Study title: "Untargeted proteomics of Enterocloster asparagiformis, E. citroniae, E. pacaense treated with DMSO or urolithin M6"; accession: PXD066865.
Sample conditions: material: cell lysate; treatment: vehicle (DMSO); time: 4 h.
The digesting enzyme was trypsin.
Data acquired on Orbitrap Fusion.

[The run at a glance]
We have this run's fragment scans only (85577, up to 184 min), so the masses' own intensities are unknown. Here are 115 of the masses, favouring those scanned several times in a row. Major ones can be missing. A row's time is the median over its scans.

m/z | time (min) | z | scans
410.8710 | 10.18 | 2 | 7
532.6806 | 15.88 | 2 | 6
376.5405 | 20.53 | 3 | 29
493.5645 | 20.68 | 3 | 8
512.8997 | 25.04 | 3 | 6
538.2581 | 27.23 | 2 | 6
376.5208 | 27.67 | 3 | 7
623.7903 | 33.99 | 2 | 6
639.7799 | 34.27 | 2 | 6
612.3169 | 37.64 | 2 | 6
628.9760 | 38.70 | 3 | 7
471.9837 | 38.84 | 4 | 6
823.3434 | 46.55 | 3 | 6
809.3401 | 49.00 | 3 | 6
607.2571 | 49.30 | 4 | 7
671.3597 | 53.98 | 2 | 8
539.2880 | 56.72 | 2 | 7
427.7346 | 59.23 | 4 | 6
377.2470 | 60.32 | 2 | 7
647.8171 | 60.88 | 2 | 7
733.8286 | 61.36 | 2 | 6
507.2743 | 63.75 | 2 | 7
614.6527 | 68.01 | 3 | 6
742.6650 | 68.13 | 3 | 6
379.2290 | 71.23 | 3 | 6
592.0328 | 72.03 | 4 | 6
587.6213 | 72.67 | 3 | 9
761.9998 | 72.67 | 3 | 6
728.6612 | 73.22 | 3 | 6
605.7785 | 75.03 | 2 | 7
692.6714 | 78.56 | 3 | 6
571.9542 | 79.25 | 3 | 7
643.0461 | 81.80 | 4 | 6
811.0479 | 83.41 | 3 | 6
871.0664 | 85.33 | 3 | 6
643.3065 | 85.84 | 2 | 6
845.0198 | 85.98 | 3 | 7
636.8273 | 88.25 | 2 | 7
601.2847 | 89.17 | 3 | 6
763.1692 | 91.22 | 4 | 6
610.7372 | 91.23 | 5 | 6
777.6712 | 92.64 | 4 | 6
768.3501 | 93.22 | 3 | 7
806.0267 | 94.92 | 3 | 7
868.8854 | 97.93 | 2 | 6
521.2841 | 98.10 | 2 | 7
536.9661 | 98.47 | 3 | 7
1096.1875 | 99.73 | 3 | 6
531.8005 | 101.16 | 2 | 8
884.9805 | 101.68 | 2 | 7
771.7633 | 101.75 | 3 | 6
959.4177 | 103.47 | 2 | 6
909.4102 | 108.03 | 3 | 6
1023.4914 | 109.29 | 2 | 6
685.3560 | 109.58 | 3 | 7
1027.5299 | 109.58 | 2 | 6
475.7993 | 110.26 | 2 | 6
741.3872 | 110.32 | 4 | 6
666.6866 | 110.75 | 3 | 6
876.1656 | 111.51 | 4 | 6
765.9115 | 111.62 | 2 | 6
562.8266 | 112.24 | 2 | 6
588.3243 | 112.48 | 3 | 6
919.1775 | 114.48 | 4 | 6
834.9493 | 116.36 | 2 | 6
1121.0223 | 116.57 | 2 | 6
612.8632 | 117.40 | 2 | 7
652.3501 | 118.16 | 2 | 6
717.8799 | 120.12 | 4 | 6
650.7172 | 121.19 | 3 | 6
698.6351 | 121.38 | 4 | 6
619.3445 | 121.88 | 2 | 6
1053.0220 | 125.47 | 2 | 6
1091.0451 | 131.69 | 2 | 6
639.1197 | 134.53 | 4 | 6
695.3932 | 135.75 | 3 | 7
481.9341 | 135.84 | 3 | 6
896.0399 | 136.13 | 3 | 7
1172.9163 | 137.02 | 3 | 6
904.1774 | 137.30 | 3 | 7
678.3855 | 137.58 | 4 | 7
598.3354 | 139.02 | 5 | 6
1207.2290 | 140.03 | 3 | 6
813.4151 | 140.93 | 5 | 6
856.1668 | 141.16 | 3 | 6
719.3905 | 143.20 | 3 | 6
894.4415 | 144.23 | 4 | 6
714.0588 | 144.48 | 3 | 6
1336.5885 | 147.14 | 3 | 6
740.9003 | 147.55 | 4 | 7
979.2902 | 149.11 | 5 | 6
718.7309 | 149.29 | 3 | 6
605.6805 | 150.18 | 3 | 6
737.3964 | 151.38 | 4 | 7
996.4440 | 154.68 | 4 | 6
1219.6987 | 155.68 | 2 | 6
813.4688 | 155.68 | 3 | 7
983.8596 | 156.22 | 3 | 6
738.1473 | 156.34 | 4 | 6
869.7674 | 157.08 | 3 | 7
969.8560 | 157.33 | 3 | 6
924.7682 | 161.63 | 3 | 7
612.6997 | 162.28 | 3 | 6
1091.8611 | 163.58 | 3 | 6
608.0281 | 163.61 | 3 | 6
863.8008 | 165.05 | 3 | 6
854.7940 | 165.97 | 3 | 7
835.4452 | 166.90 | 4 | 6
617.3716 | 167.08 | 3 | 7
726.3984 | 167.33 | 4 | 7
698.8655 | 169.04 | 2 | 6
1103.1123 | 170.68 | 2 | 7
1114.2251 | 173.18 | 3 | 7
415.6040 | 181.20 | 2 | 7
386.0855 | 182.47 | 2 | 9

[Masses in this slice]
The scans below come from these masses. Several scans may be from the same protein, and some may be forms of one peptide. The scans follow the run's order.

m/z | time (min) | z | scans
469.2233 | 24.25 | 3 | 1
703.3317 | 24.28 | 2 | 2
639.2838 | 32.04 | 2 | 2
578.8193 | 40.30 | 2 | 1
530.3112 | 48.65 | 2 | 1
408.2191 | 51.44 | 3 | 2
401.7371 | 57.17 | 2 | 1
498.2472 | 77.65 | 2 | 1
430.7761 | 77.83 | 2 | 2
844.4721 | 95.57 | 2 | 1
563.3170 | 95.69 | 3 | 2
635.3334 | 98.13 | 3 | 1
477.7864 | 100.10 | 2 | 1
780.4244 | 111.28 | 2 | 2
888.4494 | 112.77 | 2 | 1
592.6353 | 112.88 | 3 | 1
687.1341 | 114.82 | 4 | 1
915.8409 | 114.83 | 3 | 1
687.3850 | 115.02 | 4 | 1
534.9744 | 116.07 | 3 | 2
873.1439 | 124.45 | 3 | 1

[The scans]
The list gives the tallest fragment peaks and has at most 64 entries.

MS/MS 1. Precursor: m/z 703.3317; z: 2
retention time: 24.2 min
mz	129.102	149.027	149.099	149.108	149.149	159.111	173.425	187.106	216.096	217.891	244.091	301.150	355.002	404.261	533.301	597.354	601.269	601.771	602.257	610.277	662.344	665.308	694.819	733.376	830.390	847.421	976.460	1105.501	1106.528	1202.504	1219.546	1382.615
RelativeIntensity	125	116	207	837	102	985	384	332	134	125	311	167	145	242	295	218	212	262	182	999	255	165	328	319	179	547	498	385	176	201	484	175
Peak assignments: 404.261 is y3+ +TRK, 533.301 is y4+ +E, 662.344 is y5+ +E, 733.376 is y6+ +A, 847.421 is y7+ +N, 976.460 is y8+ +E, 1105.501 is y9+ +E, 1219.546 is y10+ +N, 610.277 is y10++, 187.106 is b2+ +SV, 301.150 is b3+ +N, 129.102 is y1-H2O+, 830.390 is y7-NH3+, 1202.504 is y10-NH3+, 601.269 is y10-H2O++, 601.771 is y10-NH3++, 159.111 is a2+, 694.819 is prec-NH3++, 216.096 is int(NE-CO), 244.091 is int(NE)
Ranked matches: {"SVNEENAEETRK": "99%"}

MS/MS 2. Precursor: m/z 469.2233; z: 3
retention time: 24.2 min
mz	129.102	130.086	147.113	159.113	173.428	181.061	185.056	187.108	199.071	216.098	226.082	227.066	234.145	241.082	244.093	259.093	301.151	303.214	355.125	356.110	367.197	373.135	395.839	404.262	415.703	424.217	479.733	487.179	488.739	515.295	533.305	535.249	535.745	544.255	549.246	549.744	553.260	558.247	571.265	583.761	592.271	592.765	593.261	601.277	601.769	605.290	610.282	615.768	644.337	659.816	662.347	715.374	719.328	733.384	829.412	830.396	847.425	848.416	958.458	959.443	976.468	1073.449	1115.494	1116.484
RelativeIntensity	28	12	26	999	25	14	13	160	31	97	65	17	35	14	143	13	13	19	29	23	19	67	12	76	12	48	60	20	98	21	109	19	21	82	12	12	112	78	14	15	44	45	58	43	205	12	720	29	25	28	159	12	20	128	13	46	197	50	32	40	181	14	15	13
Same neutral mass as scan 1, at another charge and at about the same time. Recurring here: that scan's b3+, y3+, y4+, y5+, y6+, y7+, y8+ and y10++.
Peak assignments: 147.113 is y1+ +K, 303.214 is y2+ +R, 404.262 is y3+ +T, 533.305 is y4+ +E, 662.347 is y5+ +E, 733.384 is y6+ +A, 367.197 is y6++, 847.425 is y7+ +N, 424.217 is y7++, 976.468 is y8+ +E, 488.739 is y8++, 553.260 is y9++ +E, 610.282 is y10++ +N, 659.816 is y11++ +V, 187.108 is b2+ +SV, 301.151 is b3+ +N, 129.102 is y1-H2O+, 130.086 is y1-NH3+, 515.295 is y4-H2O+, 644.337 is y5-H2O+, 715.374 is y6-H2O+, 829.412 is y7-H2O+, 830.396 is y7-NH3+, 415.703 is y7-NH3++, 958.458 is y8-H2O+, 959.443 is y8-NH3+, 479.733 is y8-H2O++, 544.255 is y9-H2O++, 601.277 is y10-H2O++, 601.769 is y10-NH3++, 159.113 is a2+, 216.098 is int(NE-CO), 226.082 is int(NE-H2O), 241.082 is int(EE-H2O), 244.093 is int(NE), 259.093 is int(EE), 355.125 is int(NEE-H2O), 373.135 is int(NEE), 487.179 is int(NEEN)
Ranked matches: {"SVNEENAEETRK": "99%"}

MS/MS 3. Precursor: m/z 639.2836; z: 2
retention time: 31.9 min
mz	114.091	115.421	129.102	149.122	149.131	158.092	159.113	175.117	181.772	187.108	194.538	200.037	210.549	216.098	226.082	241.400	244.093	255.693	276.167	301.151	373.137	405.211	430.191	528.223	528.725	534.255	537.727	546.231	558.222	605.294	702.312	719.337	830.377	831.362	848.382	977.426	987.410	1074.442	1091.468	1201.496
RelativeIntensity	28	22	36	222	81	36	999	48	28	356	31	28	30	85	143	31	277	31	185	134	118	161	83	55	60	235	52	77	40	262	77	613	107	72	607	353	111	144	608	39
Compared with scan 2, the neutral mass is about 128.10 Da lighter. Recurring here: that scan's b2+ and b3+. Shifted by that mass: scan 2's y2+ to 175.117 (y1+ here), y3+ to 276.167 (y2+ here), y4+ to 405.211 (y3+ here), y5+ to 534.255 (y4+ here), y6+ to 605.294 (y5+ here).
Peak assignments: 175.117 is y1+ +R, 276.167 is y2+ +T, 405.211 is y3+ +E, 534.255 is y4+ +E, 605.294 is y5+ +A, 719.337 is y6+ +N, 848.382 is y7+ +E, 977.426 is y8+ +E, 1091.468 is y9+ +N, 546.231 is y9++, 187.108 is b2+ +SV, 301.151 is b3+ +N, 430.191 is b4+ +E, 158.092 is y1-NH3+, 702.312 is y6-NH3+, 830.377 is y7-H2O+, 831.362 is y7-NH3+, 1074.442 is y9-NH3+, 537.727 is y9-NH3++, 159.113 is a2+, 216.098 is int(NE-CO), 226.082 is int(NE-H2O), 244.093 is int(NE), 373.137 is int(NEE)
Ranked matches: {"SVNEENAEETR": "99%"}

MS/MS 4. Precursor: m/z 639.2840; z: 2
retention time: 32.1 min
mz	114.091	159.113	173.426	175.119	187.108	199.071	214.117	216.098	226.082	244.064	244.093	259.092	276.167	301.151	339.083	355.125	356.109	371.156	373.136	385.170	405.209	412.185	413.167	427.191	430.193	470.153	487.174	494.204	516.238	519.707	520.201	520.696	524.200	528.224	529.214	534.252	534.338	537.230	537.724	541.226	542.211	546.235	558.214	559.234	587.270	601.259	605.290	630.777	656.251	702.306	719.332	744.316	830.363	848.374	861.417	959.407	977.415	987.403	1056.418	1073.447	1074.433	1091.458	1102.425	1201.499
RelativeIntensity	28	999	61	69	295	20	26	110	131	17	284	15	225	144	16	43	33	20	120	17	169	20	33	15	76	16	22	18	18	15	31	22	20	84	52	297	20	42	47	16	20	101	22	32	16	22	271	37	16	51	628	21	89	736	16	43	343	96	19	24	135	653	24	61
Same precursor as scan 3 and at about the same time. The peaks in common include scan 3's y3+, y4+, y5+, y6+, y7+, y8+, y9+ and y9++.
Peak assignments: 175.119 is y1+ +R, 276.167 is y2+ +T, 405.209 is y3+ +E, 534.252 is y4+ +E, 605.290 is y5+ +A, 719.332 is y6+ +N, 848.374 is y7+ +E, 977.415 is y8+ +E, 1091.458 is y9+ +N, 546.235 is y9++, 187.108 is b2+ +SV, 301.151 is b3+ +N, 430.193 is b4+ +E, 559.234 is b5+ +E, 744.316 is b7+ +NA, 516.238 is y4-H2O+, 702.306 is y6-NH3+, 830.363 is y7-H2O+, 959.407 is y8-H2O+, 1073.447 is y9-H2O+, 1074.433 is y9-NH3+, 537.230 is y9-H2O++, 537.724 is y9-NH3++, 412.185 is b4-H2O+, 413.167 is b4-NH3+, 541.226 is b5-H2O+, 542.211 is b5-NH3+, 656.251 is b6-NH3+, 159.113 is a2+, 214.117 is int(VN), 216.098 is int(NE-CO), 226.082 is int(NE-H2O), 244.093 is int(NE), 259.092 is int(EE), 355.125 is int(NEE-H2O), 373.136 is int(NEE)
Ranked matches: {"SVNEENAEETR": "99%"}

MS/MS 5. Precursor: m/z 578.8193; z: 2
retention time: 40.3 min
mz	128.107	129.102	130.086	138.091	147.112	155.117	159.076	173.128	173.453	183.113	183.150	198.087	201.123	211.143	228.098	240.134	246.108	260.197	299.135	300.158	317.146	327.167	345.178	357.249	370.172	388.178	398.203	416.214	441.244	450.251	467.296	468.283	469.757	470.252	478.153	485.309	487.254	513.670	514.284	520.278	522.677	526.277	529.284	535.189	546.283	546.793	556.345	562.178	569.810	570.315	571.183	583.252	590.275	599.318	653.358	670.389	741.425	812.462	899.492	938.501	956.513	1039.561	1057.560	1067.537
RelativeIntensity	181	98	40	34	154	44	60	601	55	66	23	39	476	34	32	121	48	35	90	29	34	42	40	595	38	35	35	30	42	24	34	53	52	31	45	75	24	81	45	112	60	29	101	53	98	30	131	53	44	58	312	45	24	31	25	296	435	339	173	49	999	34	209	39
Peak assignments: 147.112 is y1+ +K, 260.197 is y2+ +L, 357.249 is y3+ +P, 485.309 is y4+ +Q, 556.345 is y5+ +A, 670.389 is y6+ +N, 741.425 is y7+ +A, 812.462 is y8+ +A, 899.492 is y9+ +S, 450.251 is y9++, 956.513 is y10+ +G, 1057.560 is y11+ +T, 529.284 is y11++, 201.123 is b2+ +VT, 345.178 is b4+ +GS, 416.214 is b5+ +A, 487.254 is b6+ +A, 129.102 is y1-H2O+, 130.086 is y1-NH3+, 467.296 is y4-H2O+, 468.283 is y4-NH3+, 653.358 is y6-NH3+, 441.244 is y9-H2O++, 938.501 is y10-H2O+, 469.757 is y10-H2O++, 470.252 is y10-NH3++, 1039.561 is y11-H2O+, 520.278 is y11-H2O++, 183.113 is b2-H2O+, 240.134 is b3-H2O+, 327.167 is b4-H2O+, 398.203 is b5-H2O+, 173.128 is a2+, 569.810 is prec-H2O++, 159.076 is int(TG), 183.150 is int(PL-CO), 211.143 is int(PL), 228.098 is int(TGS-H2O), 246.108 is int(TGS), 317.146 is int(TGSA), 570.315 is prec-H2O++ iso1
Ranked matches: {"VTGSAANAQPLK": "99%"}

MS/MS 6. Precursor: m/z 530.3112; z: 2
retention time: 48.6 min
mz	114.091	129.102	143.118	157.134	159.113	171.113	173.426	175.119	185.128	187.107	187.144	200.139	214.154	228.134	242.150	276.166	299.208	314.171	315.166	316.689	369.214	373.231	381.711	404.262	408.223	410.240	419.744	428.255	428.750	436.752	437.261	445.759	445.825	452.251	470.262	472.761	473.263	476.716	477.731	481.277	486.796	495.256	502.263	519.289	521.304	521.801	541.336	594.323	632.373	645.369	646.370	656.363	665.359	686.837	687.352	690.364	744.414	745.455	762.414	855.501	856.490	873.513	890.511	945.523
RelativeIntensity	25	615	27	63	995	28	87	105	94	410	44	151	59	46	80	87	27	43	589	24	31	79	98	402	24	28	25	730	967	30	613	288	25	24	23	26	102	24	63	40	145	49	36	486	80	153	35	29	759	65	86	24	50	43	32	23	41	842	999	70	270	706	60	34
Peak assignments: 175.119 is y1+ +R, 276.166 is y2+ +T, 404.262 is y3+ +K, 519.289 is y4+ +D, 632.373 is y5+ +L, 316.689 is y5++, 745.455 is y6+ +L, 373.231 is y6++, 873.513 is y7+ +Q, 437.261 is y7++, 486.796 is y8++ +V, 187.107 is b2+ +SV, 315.166 is b3+ +Q, 428.255 is b4+ +L, 541.336 is b5+ +L, 656.363 is b6+ +D, 502.263 is y4-NH3+, 855.501 is y7-H2O+, 856.490 is y7-NH3+, 428.750 is y7-NH3++, 410.240 is b4-H2O+, 159.113 is a2+, 521.304 is prec-H2O++, 521.801 is prec-NH3++, 200.139 is int(VQ-CO), 214.154 is int(QL-CO), 228.134 is int(VQ), 242.150 is int(QL), 470.262 is int(QLLD)
Ranked matches: {"SVQLLDKTR": "99%"}
Apparently also in the isolation window: VAKPAVSFGGK, 2+, precursor 530.81. Ions: 171.113 is b2+, 299.208 is b3+, 408.223 is y4+, 495.256 is y5+, 594.323 is y6+, 665.359 is y7+, 762.414 is y8+, 890.511 is y9+

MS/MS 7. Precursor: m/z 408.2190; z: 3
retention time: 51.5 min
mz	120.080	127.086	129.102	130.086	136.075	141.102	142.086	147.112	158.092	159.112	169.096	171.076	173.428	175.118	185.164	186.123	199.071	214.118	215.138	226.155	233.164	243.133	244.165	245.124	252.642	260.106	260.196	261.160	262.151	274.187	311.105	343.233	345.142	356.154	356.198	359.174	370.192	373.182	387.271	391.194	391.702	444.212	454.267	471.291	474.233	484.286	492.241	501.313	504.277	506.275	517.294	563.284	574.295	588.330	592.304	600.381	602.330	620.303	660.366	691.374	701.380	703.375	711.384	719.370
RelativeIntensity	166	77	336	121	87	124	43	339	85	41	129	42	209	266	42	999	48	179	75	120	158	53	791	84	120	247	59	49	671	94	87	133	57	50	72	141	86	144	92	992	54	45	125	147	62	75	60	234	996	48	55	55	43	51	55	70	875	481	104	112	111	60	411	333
Peak assignments: 175.118 is y1+ +R, 262.151 is y2+ +S, 391.194 is y3+ +E, 504.277 is y4+ +I, 252.642 is y4++, 660.366 is y6+ +GV, 492.241 is b4+, 563.284 is b5+ +A, 620.303 is b6+ +G, 719.370 is b7+ +V, 158.092 is y1-NH3+, 245.124 is y2-NH3+, 373.182 is y3-H2O+, 474.233 is b4-H2O+, 592.304 is a6+, 691.374 is a7+, 345.142 is int(ESAG), 120.080 is immonium F
Ranked matches: {"KFESAGVIESR": "99%"}

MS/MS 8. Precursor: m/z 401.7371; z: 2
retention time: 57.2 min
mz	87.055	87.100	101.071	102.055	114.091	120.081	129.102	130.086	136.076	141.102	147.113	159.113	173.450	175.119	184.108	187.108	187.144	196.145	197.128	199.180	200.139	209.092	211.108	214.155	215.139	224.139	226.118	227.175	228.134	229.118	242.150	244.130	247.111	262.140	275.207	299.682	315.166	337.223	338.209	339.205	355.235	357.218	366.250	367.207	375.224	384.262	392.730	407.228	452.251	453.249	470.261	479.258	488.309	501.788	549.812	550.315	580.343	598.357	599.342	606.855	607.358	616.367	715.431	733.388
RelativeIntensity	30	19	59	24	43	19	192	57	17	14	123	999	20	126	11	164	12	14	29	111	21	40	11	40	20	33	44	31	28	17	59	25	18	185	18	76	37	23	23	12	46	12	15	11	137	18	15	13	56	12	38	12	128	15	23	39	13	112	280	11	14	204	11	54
Relative to scan 6, the neutral mass is about 257.15 Da lighter. Shared peaks include scan 6's b2+ and b3+. Moved by the same mass: that scan's y3+ to 147.113 (y1+ here), y4+ to 262.140 (y2+ here), y5+ to 375.224 (y3+ here), y6+ to 488.309 (y4+ here), y7+ to 616.367 (y5+ here).
Peak assignments: 147.113 is y1+ +K, 262.140 is y2+ +D, 375.224 is y3+ +L, 488.309 is y4+ +L, 616.367 is y5+ +Q, 715.431 is y6+ +V, 187.108 is b2+ +SV, 315.166 is b3+ +Q, 129.102 is y1-H2O+, 130.086 is y1-NH3+, 244.130 is y2-H2O+, 357.218 is y3-H2O+, 598.357 is y5-H2O+, 599.342 is y5-NH3+, 299.682 is y5-H2O++, 159.113 is a2+, 392.730 is prec-H2O++, 199.180 is int(LL-CO), 200.139 is int(VQ-CO), 214.155 is int(QL-CO), 227.175 is int(LL), 228.134 is int(VQ), 229.118 is int(LD), 242.150 is int(QL), 355.235 is int(QLL), 470.261 is int(QLLD), 101.071 is immonium Q
Ranked matches: {"SVQLLDK": "99%"}

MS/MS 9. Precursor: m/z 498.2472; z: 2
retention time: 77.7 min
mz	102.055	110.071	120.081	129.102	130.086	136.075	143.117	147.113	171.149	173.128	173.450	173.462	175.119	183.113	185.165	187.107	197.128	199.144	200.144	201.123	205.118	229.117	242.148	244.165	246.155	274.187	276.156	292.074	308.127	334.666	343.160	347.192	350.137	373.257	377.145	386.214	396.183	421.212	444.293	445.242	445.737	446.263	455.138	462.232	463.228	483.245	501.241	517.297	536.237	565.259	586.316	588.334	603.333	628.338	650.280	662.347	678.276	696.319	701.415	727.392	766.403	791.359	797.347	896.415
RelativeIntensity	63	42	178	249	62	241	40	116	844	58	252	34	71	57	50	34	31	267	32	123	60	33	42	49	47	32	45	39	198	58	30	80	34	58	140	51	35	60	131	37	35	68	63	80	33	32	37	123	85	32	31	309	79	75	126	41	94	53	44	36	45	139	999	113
Peak assignments: 147.113 is y1+ +K, 308.127 is y2+ +C[+58.0055], 421.212 is y3+ +I, 536.237 is y4+ +D, 650.280 is y5+ +N, 797.347 is y6+ +F, 896.415 is y7+ +V, 199.144 is b2+ +VV, 129.102 is y1-H2O+, 130.086 is y1-NH3+, 171.149 is a2+, 201.123 is int(DI-CO), 229.117 is int(DI), 343.160 is int(NDI), 377.145 is int(FND), 120.081 is immonium F
Ranked matches: {"VVFNDIC[+58.0055]K": "90%"}

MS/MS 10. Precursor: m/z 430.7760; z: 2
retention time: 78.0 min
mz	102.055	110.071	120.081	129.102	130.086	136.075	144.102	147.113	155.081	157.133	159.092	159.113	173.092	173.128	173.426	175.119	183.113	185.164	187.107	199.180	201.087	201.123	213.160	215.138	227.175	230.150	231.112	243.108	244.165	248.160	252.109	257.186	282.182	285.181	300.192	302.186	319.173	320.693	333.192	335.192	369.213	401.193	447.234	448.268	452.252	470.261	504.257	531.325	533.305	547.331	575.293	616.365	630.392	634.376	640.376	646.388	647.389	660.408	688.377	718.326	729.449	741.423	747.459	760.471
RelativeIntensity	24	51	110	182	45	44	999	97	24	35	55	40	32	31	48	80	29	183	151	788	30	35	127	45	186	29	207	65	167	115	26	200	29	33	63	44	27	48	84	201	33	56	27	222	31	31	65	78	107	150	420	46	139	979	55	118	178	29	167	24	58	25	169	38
Peak assignments: 147.113 is y1+ +K, 248.160 is y2+ +T, 335.192 is y3+ +S, 634.376 is y6+ +SVL, 747.459 is y7+ +L, 227.175 is b2+ +LL, 129.102 is y1-H2O+, 130.086 is y1-NH3+, 230.150 is y2-H2O+, 616.365 is y6-H2O+, 729.449 is y7-H2O+, 199.180 is a2+, 282.182 is int(LSV-H2O), 300.192 is int(LSV)
Ranked matches: {"LLSVLSTK": "99%"}

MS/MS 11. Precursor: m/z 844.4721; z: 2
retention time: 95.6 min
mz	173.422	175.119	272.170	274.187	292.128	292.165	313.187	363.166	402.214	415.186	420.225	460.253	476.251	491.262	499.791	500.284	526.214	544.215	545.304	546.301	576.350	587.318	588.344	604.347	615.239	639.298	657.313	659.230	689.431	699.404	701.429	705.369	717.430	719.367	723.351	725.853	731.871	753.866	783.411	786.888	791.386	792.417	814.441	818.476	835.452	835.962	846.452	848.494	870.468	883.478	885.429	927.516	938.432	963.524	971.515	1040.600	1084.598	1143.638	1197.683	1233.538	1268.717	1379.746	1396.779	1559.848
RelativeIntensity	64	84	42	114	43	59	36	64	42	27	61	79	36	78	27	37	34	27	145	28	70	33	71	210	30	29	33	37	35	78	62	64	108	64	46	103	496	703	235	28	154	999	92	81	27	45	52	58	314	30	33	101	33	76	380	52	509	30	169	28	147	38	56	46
Peak assignments: 175.119 is y1+ +R, 545.304 is y5+, 870.468 is y8+ +PID, 971.515 is y9+ +T, 1084.598 is y10+ +I, 1197.683 is y11+ +I, 1268.717 is y12+ +A, 1396.779 is y13+ +Q, 1559.848 is y14+ +Y, 292.165 is b2+ +KY, 420.225 is b3+ +Q, 491.262 is b4+ +A, 604.347 is b5+ +I, 717.430 is b6+ +I, 818.476 is b7+ +T, 1143.638 is b10+ +PID, 1379.746 is y13-NH3+, 402.214 is b3-H2O+, 587.318 is b5-NH3+, 576.350 is a5+, 689.431 is a6+, 835.962 is prec-NH3++, 313.187 is int(QAI), 363.166 is int(YQA), 476.251 is int(YQAI)
Ranked matches: {"KYQAIITPIDIAGER": "99%"}

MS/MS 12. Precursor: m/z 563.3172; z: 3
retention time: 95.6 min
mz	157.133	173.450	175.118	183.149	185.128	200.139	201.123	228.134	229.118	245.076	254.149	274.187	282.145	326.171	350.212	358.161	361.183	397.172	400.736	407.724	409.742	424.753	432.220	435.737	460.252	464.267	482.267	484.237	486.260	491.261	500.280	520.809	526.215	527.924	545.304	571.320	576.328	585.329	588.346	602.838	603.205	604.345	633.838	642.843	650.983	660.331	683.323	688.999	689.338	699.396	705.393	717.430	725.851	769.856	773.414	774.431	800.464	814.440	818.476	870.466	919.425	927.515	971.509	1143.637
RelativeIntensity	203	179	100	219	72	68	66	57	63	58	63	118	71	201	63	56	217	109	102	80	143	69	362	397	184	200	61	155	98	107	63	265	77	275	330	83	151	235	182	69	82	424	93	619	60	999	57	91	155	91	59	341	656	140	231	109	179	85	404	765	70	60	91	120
The same neutral mass as scan 11, at another charge and at about the same time. The peaks in common include scan 11's b5+, b6+, b7+, b10+, y1+, y5+, y8+ and y9+.
Peak assignments: 175.118 is y1+ +R, 361.183 is y3+ +GE, 432.220 is y4+ +A, 545.304 is y5+ +I, 660.331 is y6+ +D, 773.414 is y7+ +I, 870.466 is y8+ +P, 435.737 is y8++, 971.509 is y9+ +T, 486.260 is y9++, 491.261 is b4+, 604.345 is b5+ +I, 717.430 is b6+ +I, 818.476 is b7+ +T, 409.742 is b7++, 1143.637 is b10+ +PID, 350.212 is b6-H2O++, 800.464 is b7-H2O+, 400.736 is b7-H2O++, 157.133 is int(AI-CO), 185.128 is int(AI), 201.123 is int(ID-CO), 229.118 is int(ID), 326.171 is int(PID)
Ranked matches: {"KYQAIITPIDIAGER": "99%"}

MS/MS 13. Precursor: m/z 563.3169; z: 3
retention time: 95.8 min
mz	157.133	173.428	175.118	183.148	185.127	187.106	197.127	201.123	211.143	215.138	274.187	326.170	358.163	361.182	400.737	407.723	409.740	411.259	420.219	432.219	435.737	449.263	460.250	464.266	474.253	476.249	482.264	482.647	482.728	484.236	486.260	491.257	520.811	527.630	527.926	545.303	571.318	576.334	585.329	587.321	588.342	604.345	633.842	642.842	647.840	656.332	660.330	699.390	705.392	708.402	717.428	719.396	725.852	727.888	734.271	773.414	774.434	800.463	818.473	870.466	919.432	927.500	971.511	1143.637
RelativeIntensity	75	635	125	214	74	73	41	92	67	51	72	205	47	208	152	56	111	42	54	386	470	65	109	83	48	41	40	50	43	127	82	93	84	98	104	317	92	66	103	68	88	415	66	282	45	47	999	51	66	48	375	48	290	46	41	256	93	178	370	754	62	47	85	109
The same neutral mass as scan 11, at another charge and at about the same time. Recurring here: scan 11's b5+, b6+, b7+, b10+, y1+, y5+, y8+ and y9+.
Peak assignments: 175.118 is y1+ +R, 361.182 is y3+ +GE, 432.219 is y4+ +A, 545.303 is y5+ +I, 660.330 is y6+ +D, 773.414 is y7+ +I, 870.466 is y8+ +P, 435.737 is y8++, 971.511 is y9+ +T, 486.260 is y9++, 420.219 is b3+ +KYQ, 491.257 is b4+ +A, 604.345 is b5+ +I, 717.428 is b6+ +I, 818.473 is b7+ +T, 409.740 is b7++, 1143.637 is b10+ +PID, 587.321 is b5-NH3+, 800.463 is b7-H2O+, 400.737 is b7-H2O++, 449.263 is b8-H2O++, 157.133 is int(AI-CO), 183.148 is int(PI-CO), 185.127 is int(AI), 197.127 is int(IT-H2O), 211.143 is int(PI), 215.138 is int(IT), 326.170 is int(PID), 476.249 is int(YQAI)
Ranked matches: {"KYQAIITPIDIAGER": "99%"}

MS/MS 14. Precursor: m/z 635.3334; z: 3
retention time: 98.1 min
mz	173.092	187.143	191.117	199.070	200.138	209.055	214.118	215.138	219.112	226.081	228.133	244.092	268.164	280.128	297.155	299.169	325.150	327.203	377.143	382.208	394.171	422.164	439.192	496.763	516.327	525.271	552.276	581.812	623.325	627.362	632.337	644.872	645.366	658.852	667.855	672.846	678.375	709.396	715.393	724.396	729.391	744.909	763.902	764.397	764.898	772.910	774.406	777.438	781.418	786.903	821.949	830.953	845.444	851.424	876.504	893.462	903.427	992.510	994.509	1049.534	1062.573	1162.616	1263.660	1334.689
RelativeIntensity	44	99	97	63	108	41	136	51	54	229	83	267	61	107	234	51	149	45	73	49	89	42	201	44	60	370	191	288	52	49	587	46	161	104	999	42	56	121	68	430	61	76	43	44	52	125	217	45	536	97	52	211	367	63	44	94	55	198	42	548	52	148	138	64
Peak assignments: 516.327 is y4+, 645.366 is y5+ +E, 774.406 is y6+ +E, 845.444 is y7+ +A, 992.510 is y8+ +F, 496.763 is y8++, 1049.534 is y9+ +G, 525.271 is y9++, 1162.616 is y10+ +L, 581.812 is y10++, 1263.660 is y11+ +T, 632.337 is y11++, 1334.689 is y12+ +A, 667.855 is y12++, 724.396 is y13++ +L, 781.418 is y14++ +N, 830.953 is y15++ +V, 244.092 is b2+ +EN, 658.852 is y12-H2O++, 715.393 is y13-H2O++, 772.910 is y14-NH3++, 821.949 is y15-H2O++, 226.081 is b2-H2O+, 325.150 is b3-H2O+, 439.192 is b4-H2O+, 552.276 is b5-H2O+, 173.092 is int(AT), 187.143 is int(TL-CO), 191.117 is int(FA-CO), 200.138 is int(NL-CO), 214.118 is int(NV), 215.138 is int(TL), 219.112 is int(FA), 228.133 is int(NL), 299.169 is int(NLA), 327.203 is int(VNL)
Ranked matches: {"ENVNLATLGFAEENVRK": "99%"}

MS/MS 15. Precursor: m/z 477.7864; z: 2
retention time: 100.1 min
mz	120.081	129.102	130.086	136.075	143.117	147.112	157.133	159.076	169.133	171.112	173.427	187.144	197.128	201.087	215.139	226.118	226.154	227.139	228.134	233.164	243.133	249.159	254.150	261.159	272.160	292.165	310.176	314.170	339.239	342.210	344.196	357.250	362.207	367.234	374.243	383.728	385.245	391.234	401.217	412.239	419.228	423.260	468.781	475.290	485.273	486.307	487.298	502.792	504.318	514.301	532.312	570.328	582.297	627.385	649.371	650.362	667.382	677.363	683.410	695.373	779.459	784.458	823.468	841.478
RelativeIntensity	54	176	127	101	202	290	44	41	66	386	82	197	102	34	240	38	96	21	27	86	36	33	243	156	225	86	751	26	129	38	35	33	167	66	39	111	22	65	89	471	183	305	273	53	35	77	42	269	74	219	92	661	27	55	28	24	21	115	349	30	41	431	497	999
Peak assignments: 147.112 is y1+ +K, 310.176 is y2+ +Y, 423.260 is y3+ +I, 570.328 is y4+ +F, 683.410 is y5+ +L, 342.210 is y5++, 784.458 is y6+ +T, 841.478 is y7+ +G, 171.112 is b2+ +LG, 272.160 is b3+ +T, 385.245 is b4+ +L, 532.312 is b5+ +F, 129.102 is y1-H2O+, 130.086 is y1-NH3+, 292.165 is y2-H2O+, 383.728 is y6-H2O++, 823.468 is y7-H2O+, 412.239 is y7-H2O++, 254.150 is b3-H2O+, 367.234 is b4-H2O+, 514.301 is b5-H2O+, 627.385 is b6-H2O+, 143.117 is a2+, 357.250 is a4+, 504.318 is a5+, 468.781 is prec-H2O++, 159.076 is int(GT), 187.144 is int(TL-CO), 197.128 is int(TL-H2O), 215.139 is int(TL), 233.164 is int(LF-CO), 261.159 is int(LF), 344.196 is int(TLF-H2O), 362.207 is int(TLF), 374.243 is int(LFI), 419.228 is int(GTLF), 475.290 is int(TLFI), 120.081 is immonium F, 136.075 is immonium Y
Ranked matches: {"LGTLFIYK": "99%"}

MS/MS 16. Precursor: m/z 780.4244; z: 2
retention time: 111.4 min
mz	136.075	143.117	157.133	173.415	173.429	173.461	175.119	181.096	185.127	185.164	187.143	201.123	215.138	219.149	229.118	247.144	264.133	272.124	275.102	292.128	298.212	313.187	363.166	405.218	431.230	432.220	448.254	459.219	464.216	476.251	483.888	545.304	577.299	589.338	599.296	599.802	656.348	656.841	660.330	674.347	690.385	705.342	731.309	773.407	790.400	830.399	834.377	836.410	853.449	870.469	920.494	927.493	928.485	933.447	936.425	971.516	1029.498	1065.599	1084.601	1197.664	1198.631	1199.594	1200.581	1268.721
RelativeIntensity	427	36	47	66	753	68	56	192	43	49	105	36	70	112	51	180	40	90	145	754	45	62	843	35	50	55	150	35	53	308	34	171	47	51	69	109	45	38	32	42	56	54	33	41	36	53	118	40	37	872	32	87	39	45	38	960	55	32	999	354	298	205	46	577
Compared with scan 13, the neutral mass is about 128.09 Da lighter. Shared peaks include that scan's y1+, y4+, y5+, y6+, y8+ and y9+. Shifted by that mass: scan 13's b3+ to 292.128 (b2+ here), b4+ to 363.166 (b3+ here), b5+ to 476.251 (b4+ here), b6+ to 589.338 (b5+ here), b7+ to 690.385 (b6+ here).
Peak assignments: 175.119 is y1+ +R, 432.220 is y4+ +AGE, 545.304 is y5+ +I, 660.330 is y6+ +D, 870.469 is y8+ +PI, 971.516 is y9+ +T, 1084.601 is y10+ +I, 1268.721 is y12+ +AI, 292.128 is b2+ +YQ, 363.166 is b3+ +A, 476.251 is b4+ +I, 589.338 is b5+ +I, 690.385 is b6+ +T, 853.449 is y8-NH3+, 275.102 is b2-NH3+, 264.133 is a2+, 448.254 is a4+, 157.133 is int(AI-CO), 185.127 is int(AI), 187.143 is int(IT-CO), 201.123 is int(ID-CO), 215.138 is int(IT), 229.118 is int(ID), 298.212 is int(AII), 313.187 is int(QAI), 136.075 is immonium Y
Ranked matches: {"YQAIITPIDIAGER": "99%"}

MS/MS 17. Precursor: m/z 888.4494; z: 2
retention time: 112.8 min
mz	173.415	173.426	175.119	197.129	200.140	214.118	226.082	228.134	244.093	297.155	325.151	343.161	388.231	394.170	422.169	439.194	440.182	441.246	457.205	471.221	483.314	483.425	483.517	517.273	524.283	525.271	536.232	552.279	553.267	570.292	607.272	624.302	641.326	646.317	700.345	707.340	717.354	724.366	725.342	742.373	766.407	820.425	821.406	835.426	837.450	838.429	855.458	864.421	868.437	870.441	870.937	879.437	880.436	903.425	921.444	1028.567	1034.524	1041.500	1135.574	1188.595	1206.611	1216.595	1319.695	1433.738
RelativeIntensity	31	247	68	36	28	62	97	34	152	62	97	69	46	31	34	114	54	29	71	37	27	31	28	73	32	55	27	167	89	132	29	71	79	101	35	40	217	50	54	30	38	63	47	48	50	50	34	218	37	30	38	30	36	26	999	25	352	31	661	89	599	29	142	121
Compared with scan 14, this peptide measures about 128.09 Da lighter. Recurring here: scan 14's b2+. Shifted by that mass: scan 14's y4+ to 388.231 (y3+ here), y5+ to 517.273 (y4+ here), y6+ to 646.317 (y5+ here), y7+ to 717.354 (y6+ here), y8+ to 864.421 (y7+ here).
Peak assignments: 175.119 is y1+ +R, 388.231 is y3+ +NV, 517.273 is y4+ +E, 646.317 is y5+ +E, 717.354 is y6+ +A, 864.421 is y7+ +F, 921.444 is y8+ +G, 1034.524 is y9+ +L, 1135.574 is y10+ +T, 1206.611 is y11+ +A, 1319.695 is y12+ +L, 1433.738 is y13+ +N, 244.093 is b2+ +EN, 343.161 is b3+ +V, 457.205 is b4+ +N, 570.292 is b5+ +L, 641.326 is b6+ +A, 742.373 is b7+ +T, 855.458 is b8+ +L, 903.425 is y8-H2O+, 1188.595 is y11-H2O+, 226.082 is b2-H2O+, 325.151 is b3-H2O+, 439.194 is b4-H2O+, 440.182 is b4-NH3+, 552.279 is b5-H2O+, 553.267 is b5-NH3+, 624.302 is b6-NH3+, 724.366 is b7-H2O+, 725.342 is b7-NH3+, 837.450 is b8-H2O+, 838.429 is b8-NH3+, 879.437 is prec-H2O++, 200.140 is int(NL-CO), 214.118 is int(NV), 228.134 is int(NL), 441.246 is int(NVNL)
Ranked matches: {"ENVNLATLGFAEENVR": "99%"}

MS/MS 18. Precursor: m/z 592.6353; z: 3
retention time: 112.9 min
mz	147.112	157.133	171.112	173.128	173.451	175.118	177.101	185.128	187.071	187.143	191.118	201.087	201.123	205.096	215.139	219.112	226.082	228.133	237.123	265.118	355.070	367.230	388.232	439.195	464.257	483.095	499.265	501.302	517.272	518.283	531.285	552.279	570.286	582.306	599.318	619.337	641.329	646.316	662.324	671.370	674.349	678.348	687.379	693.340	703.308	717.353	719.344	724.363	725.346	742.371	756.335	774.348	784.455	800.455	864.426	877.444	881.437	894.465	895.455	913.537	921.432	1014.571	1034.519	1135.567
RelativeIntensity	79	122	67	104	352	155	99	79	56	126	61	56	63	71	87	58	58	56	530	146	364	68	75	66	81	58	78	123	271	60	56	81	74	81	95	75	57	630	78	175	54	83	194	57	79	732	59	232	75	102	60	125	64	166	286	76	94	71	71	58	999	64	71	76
The same neutral mass as scan 17, in a different charge state and at about the same time. Recurring here: scan 17's y3+, y4+, y5+, y6+, y7+, y8+, y9+ and y10+.
Peak assignments: 175.118 is y1+ +R, 388.232 is y3+ +NV, 517.272 is y4+ +E, 646.316 is y5+ +E, 717.353 is y6+ +A, 864.426 is y7+ +F, 921.432 is y8+ +G, 1034.519 is y9+ +L, 1135.567 is y10+ +T, 570.286 is b5+, 641.329 is b6+ +A, 742.371 is b7+ +T, 499.265 is y4-H2O+, 226.082 is b2-H2O+, 439.195 is b4-H2O+, 552.279 is b5-H2O+, 724.363 is b7-H2O+, 725.346 is b7-NH3+, 894.465 is b9-H2O+, 895.455 is b9-NH3+, 157.133 is int(LA-CO), 171.112 is int(LG), 177.101 is int(GF-CO), 185.128 is int(LA), 187.143 is int(TL-CO), 191.118 is int(FA-CO), 201.087 is int(AE), 205.096 is int(GF), 215.139 is int(TL), 219.112 is int(FA), 228.133 is int(NL)
Ranked matches: {"ENVNLATLGFAEENVR": "99%"}

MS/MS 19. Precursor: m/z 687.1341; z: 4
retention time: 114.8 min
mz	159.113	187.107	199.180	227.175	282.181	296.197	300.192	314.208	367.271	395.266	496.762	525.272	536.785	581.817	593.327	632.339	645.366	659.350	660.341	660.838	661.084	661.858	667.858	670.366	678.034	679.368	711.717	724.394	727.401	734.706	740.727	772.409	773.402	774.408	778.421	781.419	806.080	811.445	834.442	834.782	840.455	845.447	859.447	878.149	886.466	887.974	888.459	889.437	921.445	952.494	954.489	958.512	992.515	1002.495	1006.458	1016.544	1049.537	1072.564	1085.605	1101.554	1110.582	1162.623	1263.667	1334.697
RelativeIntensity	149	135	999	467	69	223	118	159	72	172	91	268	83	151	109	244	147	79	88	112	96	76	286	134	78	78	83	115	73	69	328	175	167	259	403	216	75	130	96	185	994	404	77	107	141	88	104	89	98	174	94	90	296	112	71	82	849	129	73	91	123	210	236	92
Against scan 14, the neutral mass is about 841.53 Da heavier. Shared peaks include that scan's y10+, y10++, y11+, y11++, y12+, y12++, y13++ and y14++.
Peak assignments: 645.366 is y5+, 774.408 is y6+ +E, 845.447 is y7+ +A, 992.515 is y8+ +F, 496.762 is y8++, 1049.537 is y9+ +G, 525.272 is y9++, 1162.623 is y10+ +L, 581.817 is y10++, 1263.667 is y11+ +T, 632.339 is y11++, 1334.697 is y12+ +A, 667.858 is y12++, 724.394 is y13++ +L, 781.419 is y14++ +N, 887.974 is y16++ +NV, 952.494 is y17++ +E, 1016.544 is y18++ +K, 678.034 is y18+++, 711.717 is y19+++ +T, 1110.582 is y20++ +S, 740.727 is y20+++, 778.421 is y21+++ +L, 811.445 is y22+++ +V, 840.455 is y23+++ +S, 878.149 is y24+++ +L, 227.175 is b2+ +LL, 314.208 is b3+ +S, 659.350 is y12-NH3++, 772.409 is y14-H2O++, 296.197 is b3-H2O+, 395.266 is b4-H2O+, 199.180 is a2+, 159.113 is int(SV-CO), 187.107 is int(SV), 282.181 is int(LSV-H2O), 300.192 is int(LSV)
Ranked matches: {"LLSVLSTKENVNLATLGFAEENVRK": "99%"}

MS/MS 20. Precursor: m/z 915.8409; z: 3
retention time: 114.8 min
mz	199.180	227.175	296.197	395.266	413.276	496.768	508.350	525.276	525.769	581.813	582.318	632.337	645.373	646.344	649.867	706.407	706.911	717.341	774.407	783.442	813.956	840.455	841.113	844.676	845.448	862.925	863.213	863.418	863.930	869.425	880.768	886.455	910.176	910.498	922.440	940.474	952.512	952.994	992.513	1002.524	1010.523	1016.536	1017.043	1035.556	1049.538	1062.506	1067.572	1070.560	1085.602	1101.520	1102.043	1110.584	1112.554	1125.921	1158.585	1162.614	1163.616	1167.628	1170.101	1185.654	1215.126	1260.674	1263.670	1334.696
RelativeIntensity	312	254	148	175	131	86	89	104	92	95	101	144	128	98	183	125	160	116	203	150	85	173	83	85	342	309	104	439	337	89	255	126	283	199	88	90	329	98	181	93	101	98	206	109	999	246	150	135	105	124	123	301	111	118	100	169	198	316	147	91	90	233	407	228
The same neutral mass as scan 19, in a different charge state and at about the same time. Shared peaks include scan 19's y10++, y11+, y11++, y12+, y17++, y18++, y20++ and y23+++.
Peak assignments: 645.373 is y5+, 774.407 is y6+ +E, 845.448 is y7+ +A, 992.513 is y8+ +F, 496.768 is y8++, 1049.538 is y9+ +G, 525.276 is y9++, 1162.614 is y10+ +L, 581.813 is y10++, 1263.670 is y11+ +T, 632.337 is y11++, 1334.696 is y12+ +A, 952.512 is y17++, 1016.536 is y18++ +K, 1110.584 is y20++ +ST, 840.455 is y23+++ +SVL, 227.175 is b2+ +LL, 413.276 is b4+ +SV, 1085.602 is b10+, 649.867 is b12++ +VN, 706.407 is b13++ +L, 296.197 is b3-H2O+, 395.266 is b4-H2O+, 508.350 is b5-H2O+, 783.442 is b15-H2O++, 1163.616 is b22-H2O++, 199.180 is a2+, 910.176 is prec-NH3+++, 582.318 is y10++ iso1, 706.911 is b13++ iso1, 1017.043 is y18++ iso1
Ranked matches: {"LLSVLSTKENVNLATLGFAEENVRK": "99%"}

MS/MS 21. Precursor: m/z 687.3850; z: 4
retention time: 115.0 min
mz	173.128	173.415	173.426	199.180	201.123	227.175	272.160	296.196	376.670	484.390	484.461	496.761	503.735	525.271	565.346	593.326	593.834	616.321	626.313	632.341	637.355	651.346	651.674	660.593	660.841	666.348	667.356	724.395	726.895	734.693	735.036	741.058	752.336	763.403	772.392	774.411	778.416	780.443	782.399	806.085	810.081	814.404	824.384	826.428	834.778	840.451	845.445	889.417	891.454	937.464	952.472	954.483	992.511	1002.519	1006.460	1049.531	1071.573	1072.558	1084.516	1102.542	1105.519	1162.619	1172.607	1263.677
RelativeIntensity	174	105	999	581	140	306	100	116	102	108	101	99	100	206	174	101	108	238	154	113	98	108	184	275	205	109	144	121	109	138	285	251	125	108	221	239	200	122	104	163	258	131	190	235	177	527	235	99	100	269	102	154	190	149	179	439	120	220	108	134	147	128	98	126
Peak assignments: 774.411 is y6+, 845.445 is y7+ +A, 992.511 is y8+ +F, 496.761 is y8++, 1049.531 is y9+ +G, 525.271 is y9++, 1162.619 is y10+ +L, 1263.677 is y11+ +T, 632.341 is y11++, 724.395 is y13++ +LA, 778.416 is y21+++, 840.451 is y23+++ +SV, 227.175 is b2+ +LL, 1172.607 is b22++, 296.196 is b3-H2O+, 199.180 is a2+, 272.160 is int(TLG)
Ranked matches: {"LLSVLSTKENVNLATLGFAEENVRK with an M+1 precursor": "90%"}

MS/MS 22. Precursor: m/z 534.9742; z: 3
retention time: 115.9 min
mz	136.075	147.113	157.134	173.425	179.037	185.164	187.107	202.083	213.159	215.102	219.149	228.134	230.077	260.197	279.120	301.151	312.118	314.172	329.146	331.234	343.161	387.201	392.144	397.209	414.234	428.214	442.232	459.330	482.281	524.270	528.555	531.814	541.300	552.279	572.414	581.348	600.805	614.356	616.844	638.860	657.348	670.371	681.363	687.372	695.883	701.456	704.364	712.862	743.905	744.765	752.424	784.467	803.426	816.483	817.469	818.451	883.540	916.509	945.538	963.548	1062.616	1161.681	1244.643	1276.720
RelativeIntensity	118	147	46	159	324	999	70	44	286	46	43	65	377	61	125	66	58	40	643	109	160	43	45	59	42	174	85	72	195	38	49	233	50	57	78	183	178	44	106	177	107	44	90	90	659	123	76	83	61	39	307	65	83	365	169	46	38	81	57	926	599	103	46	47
Peak assignments: 147.113 is y1+ +K, 260.197 is y2+ +I, 331.234 is y3+ +A, 459.330 is y4+ +K, 572.414 is y5+ +L, 701.456 is y6+ +E, 816.483 is y7+ +D, 963.548 is y8+ +F, 482.281 is y8++, 1062.616 is y9+ +V, 531.814 is y9++, 1161.681 is y10+ +V, 581.348 is y10++, 1276.720 is y11+ +D, 638.860 is y11++, 695.883 is y12++ +N, 752.424 is y13++ +L, 213.159 is b2+ +VL, 442.232 is b4+ +ND, 541.300 is b5+ +V, 945.538 is y8-H2O+, 687.372 is y12-NH3++, 743.905 is y13-NH3++, 524.270 is b5-NH3+, 185.164 is a2+, 414.234 is a4+, 187.107 is int(DV-CO), 202.083 is int(ND-CO), 215.102 is int(DV), 228.134 is int(LN), 230.077 is int(ND), 314.172 is int(DVV), 329.146 is int(NDV), 343.161 is int(LND), 392.144 is int(FDE), 428.214 is int(NDVV)
Ranked matches: {"VLNDVVFDELKAIK": "99%"}

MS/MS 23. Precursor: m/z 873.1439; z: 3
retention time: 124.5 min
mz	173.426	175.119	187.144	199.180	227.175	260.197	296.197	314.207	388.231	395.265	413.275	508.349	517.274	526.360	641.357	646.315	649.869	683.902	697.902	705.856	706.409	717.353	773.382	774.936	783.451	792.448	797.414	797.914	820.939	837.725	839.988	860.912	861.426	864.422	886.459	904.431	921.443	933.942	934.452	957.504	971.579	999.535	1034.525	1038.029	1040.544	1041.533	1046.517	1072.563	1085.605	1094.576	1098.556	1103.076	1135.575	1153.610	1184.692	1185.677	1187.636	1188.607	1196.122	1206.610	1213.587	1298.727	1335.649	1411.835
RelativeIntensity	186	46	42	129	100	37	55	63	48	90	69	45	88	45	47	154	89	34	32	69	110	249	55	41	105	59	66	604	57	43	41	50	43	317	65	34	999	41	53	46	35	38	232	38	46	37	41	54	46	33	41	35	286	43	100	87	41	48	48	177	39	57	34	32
Relative to scan 20, the neutral mass is about 128.09 Da lighter. Shared peaks include that scan's b2+, b4+, b12++ and b13++. Moved by the same mass: that scan's y5+ to 517.274 (y4+ here), y6+ to 646.315 (y5+ here), y7+ to 717.353 (y6+ here), y8+ to 864.422 (y7+ here), y9+ to 921.443 (y8+ here).
Peak assignments: 175.119 is y1+ +R, 388.231 is y3+ +NV, 517.274 is y4+ +E, 646.315 is y5+ +E, 717.353 is y6+ +A, 864.422 is y7+ +F, 921.443 is y8+ +G, 1034.525 is y9+ +L, 1135.575 is y10+ +T, 1206.610 is y11+ +A, 1103.076 is y20++, 1196.122 is y22++ +SV, 227.175 is b2+ +LL, 314.207 is b3+ +S, 413.275 is b4+ +V, 526.360 is b5+ +L, 971.579 is b9+, 1184.692 is b11+ +NV, 1298.727 is b12+ +N, 649.869 is b12++, 706.409 is b13++ +L, 792.448 is b15++ +AT, 1188.607 is y11-H2O+, 1038.029 is y19-NH3++, 1094.576 is y20-NH3++, 296.197 is b3-H2O+, 395.265 is b4-H2O+, 508.349 is b5-H2O+, 641.357 is b12-NH3++, 697.902 is b13-NH3++, 783.451 is b15-H2O++, 839.988 is b16-H2O++, 199.180 is a2+
Ranked matches: {"LLSVLSTKENVNLATLGFAEENVR": "99%"}

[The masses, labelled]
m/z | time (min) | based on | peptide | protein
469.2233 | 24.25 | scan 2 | SVNEENAEETRK | codY
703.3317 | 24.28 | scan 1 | SVNEENAEETRK | codY
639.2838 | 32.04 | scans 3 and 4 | SVNEENAEETR | codY
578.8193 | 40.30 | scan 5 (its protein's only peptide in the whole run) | VTGSAANAQPLK | Nitroreductase (A0ABV2FWN9) (rests on one peptide)
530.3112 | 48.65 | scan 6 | SVQLLDKTR | codY
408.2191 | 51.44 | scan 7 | KFESAGVIESR | codY
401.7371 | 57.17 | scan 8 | SVQLLDK | codY
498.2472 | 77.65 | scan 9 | VVFNDIC[+58.0055]K | codY
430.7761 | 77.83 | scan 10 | LLSVLSTK | codY
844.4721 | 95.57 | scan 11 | KYQAIITPIDIAGER | codY
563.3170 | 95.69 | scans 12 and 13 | KYQAIITPIDIAGER | codY
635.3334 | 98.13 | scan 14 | ENVNLATLGFAEENVRK | codY
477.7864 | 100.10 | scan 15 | LGTLFIYK | codY
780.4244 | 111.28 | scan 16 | YQAIITPIDIAGER | codY
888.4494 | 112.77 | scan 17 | ENVNLATLGFAEENVR | codY
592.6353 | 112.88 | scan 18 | ENVNLATLGFAEENVR | codY
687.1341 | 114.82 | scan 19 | LLSVLSTKENVNLATLGFAEENVRK | codY
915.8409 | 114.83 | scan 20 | LLSVLSTKENVNLATLGFAEENVRK | codY
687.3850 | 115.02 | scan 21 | LLSVLSTKENVNLATLGFAEENVRK with an M+1 precursor | codY
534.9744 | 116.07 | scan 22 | VLNDVVFDELKAIK | codY
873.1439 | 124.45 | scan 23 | LLSVLSTKENVNLATLGFAEENVR | codY

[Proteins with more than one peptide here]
- Scans 1, 2, 3, 4, 6, 7, 8, 9, 10, 11, 12, 13, 14, 15, 16, 17, 18, 19, 20, 21, 22 and 23: 15 peptides of Global transcriptional regulator CodY (codY, A0A3E2VGE4, Enterocloster citroniae). These scans cover residues 2-10, 24-31, 82-128, 155-166, 221-231 and 242-255 of its 262 residues.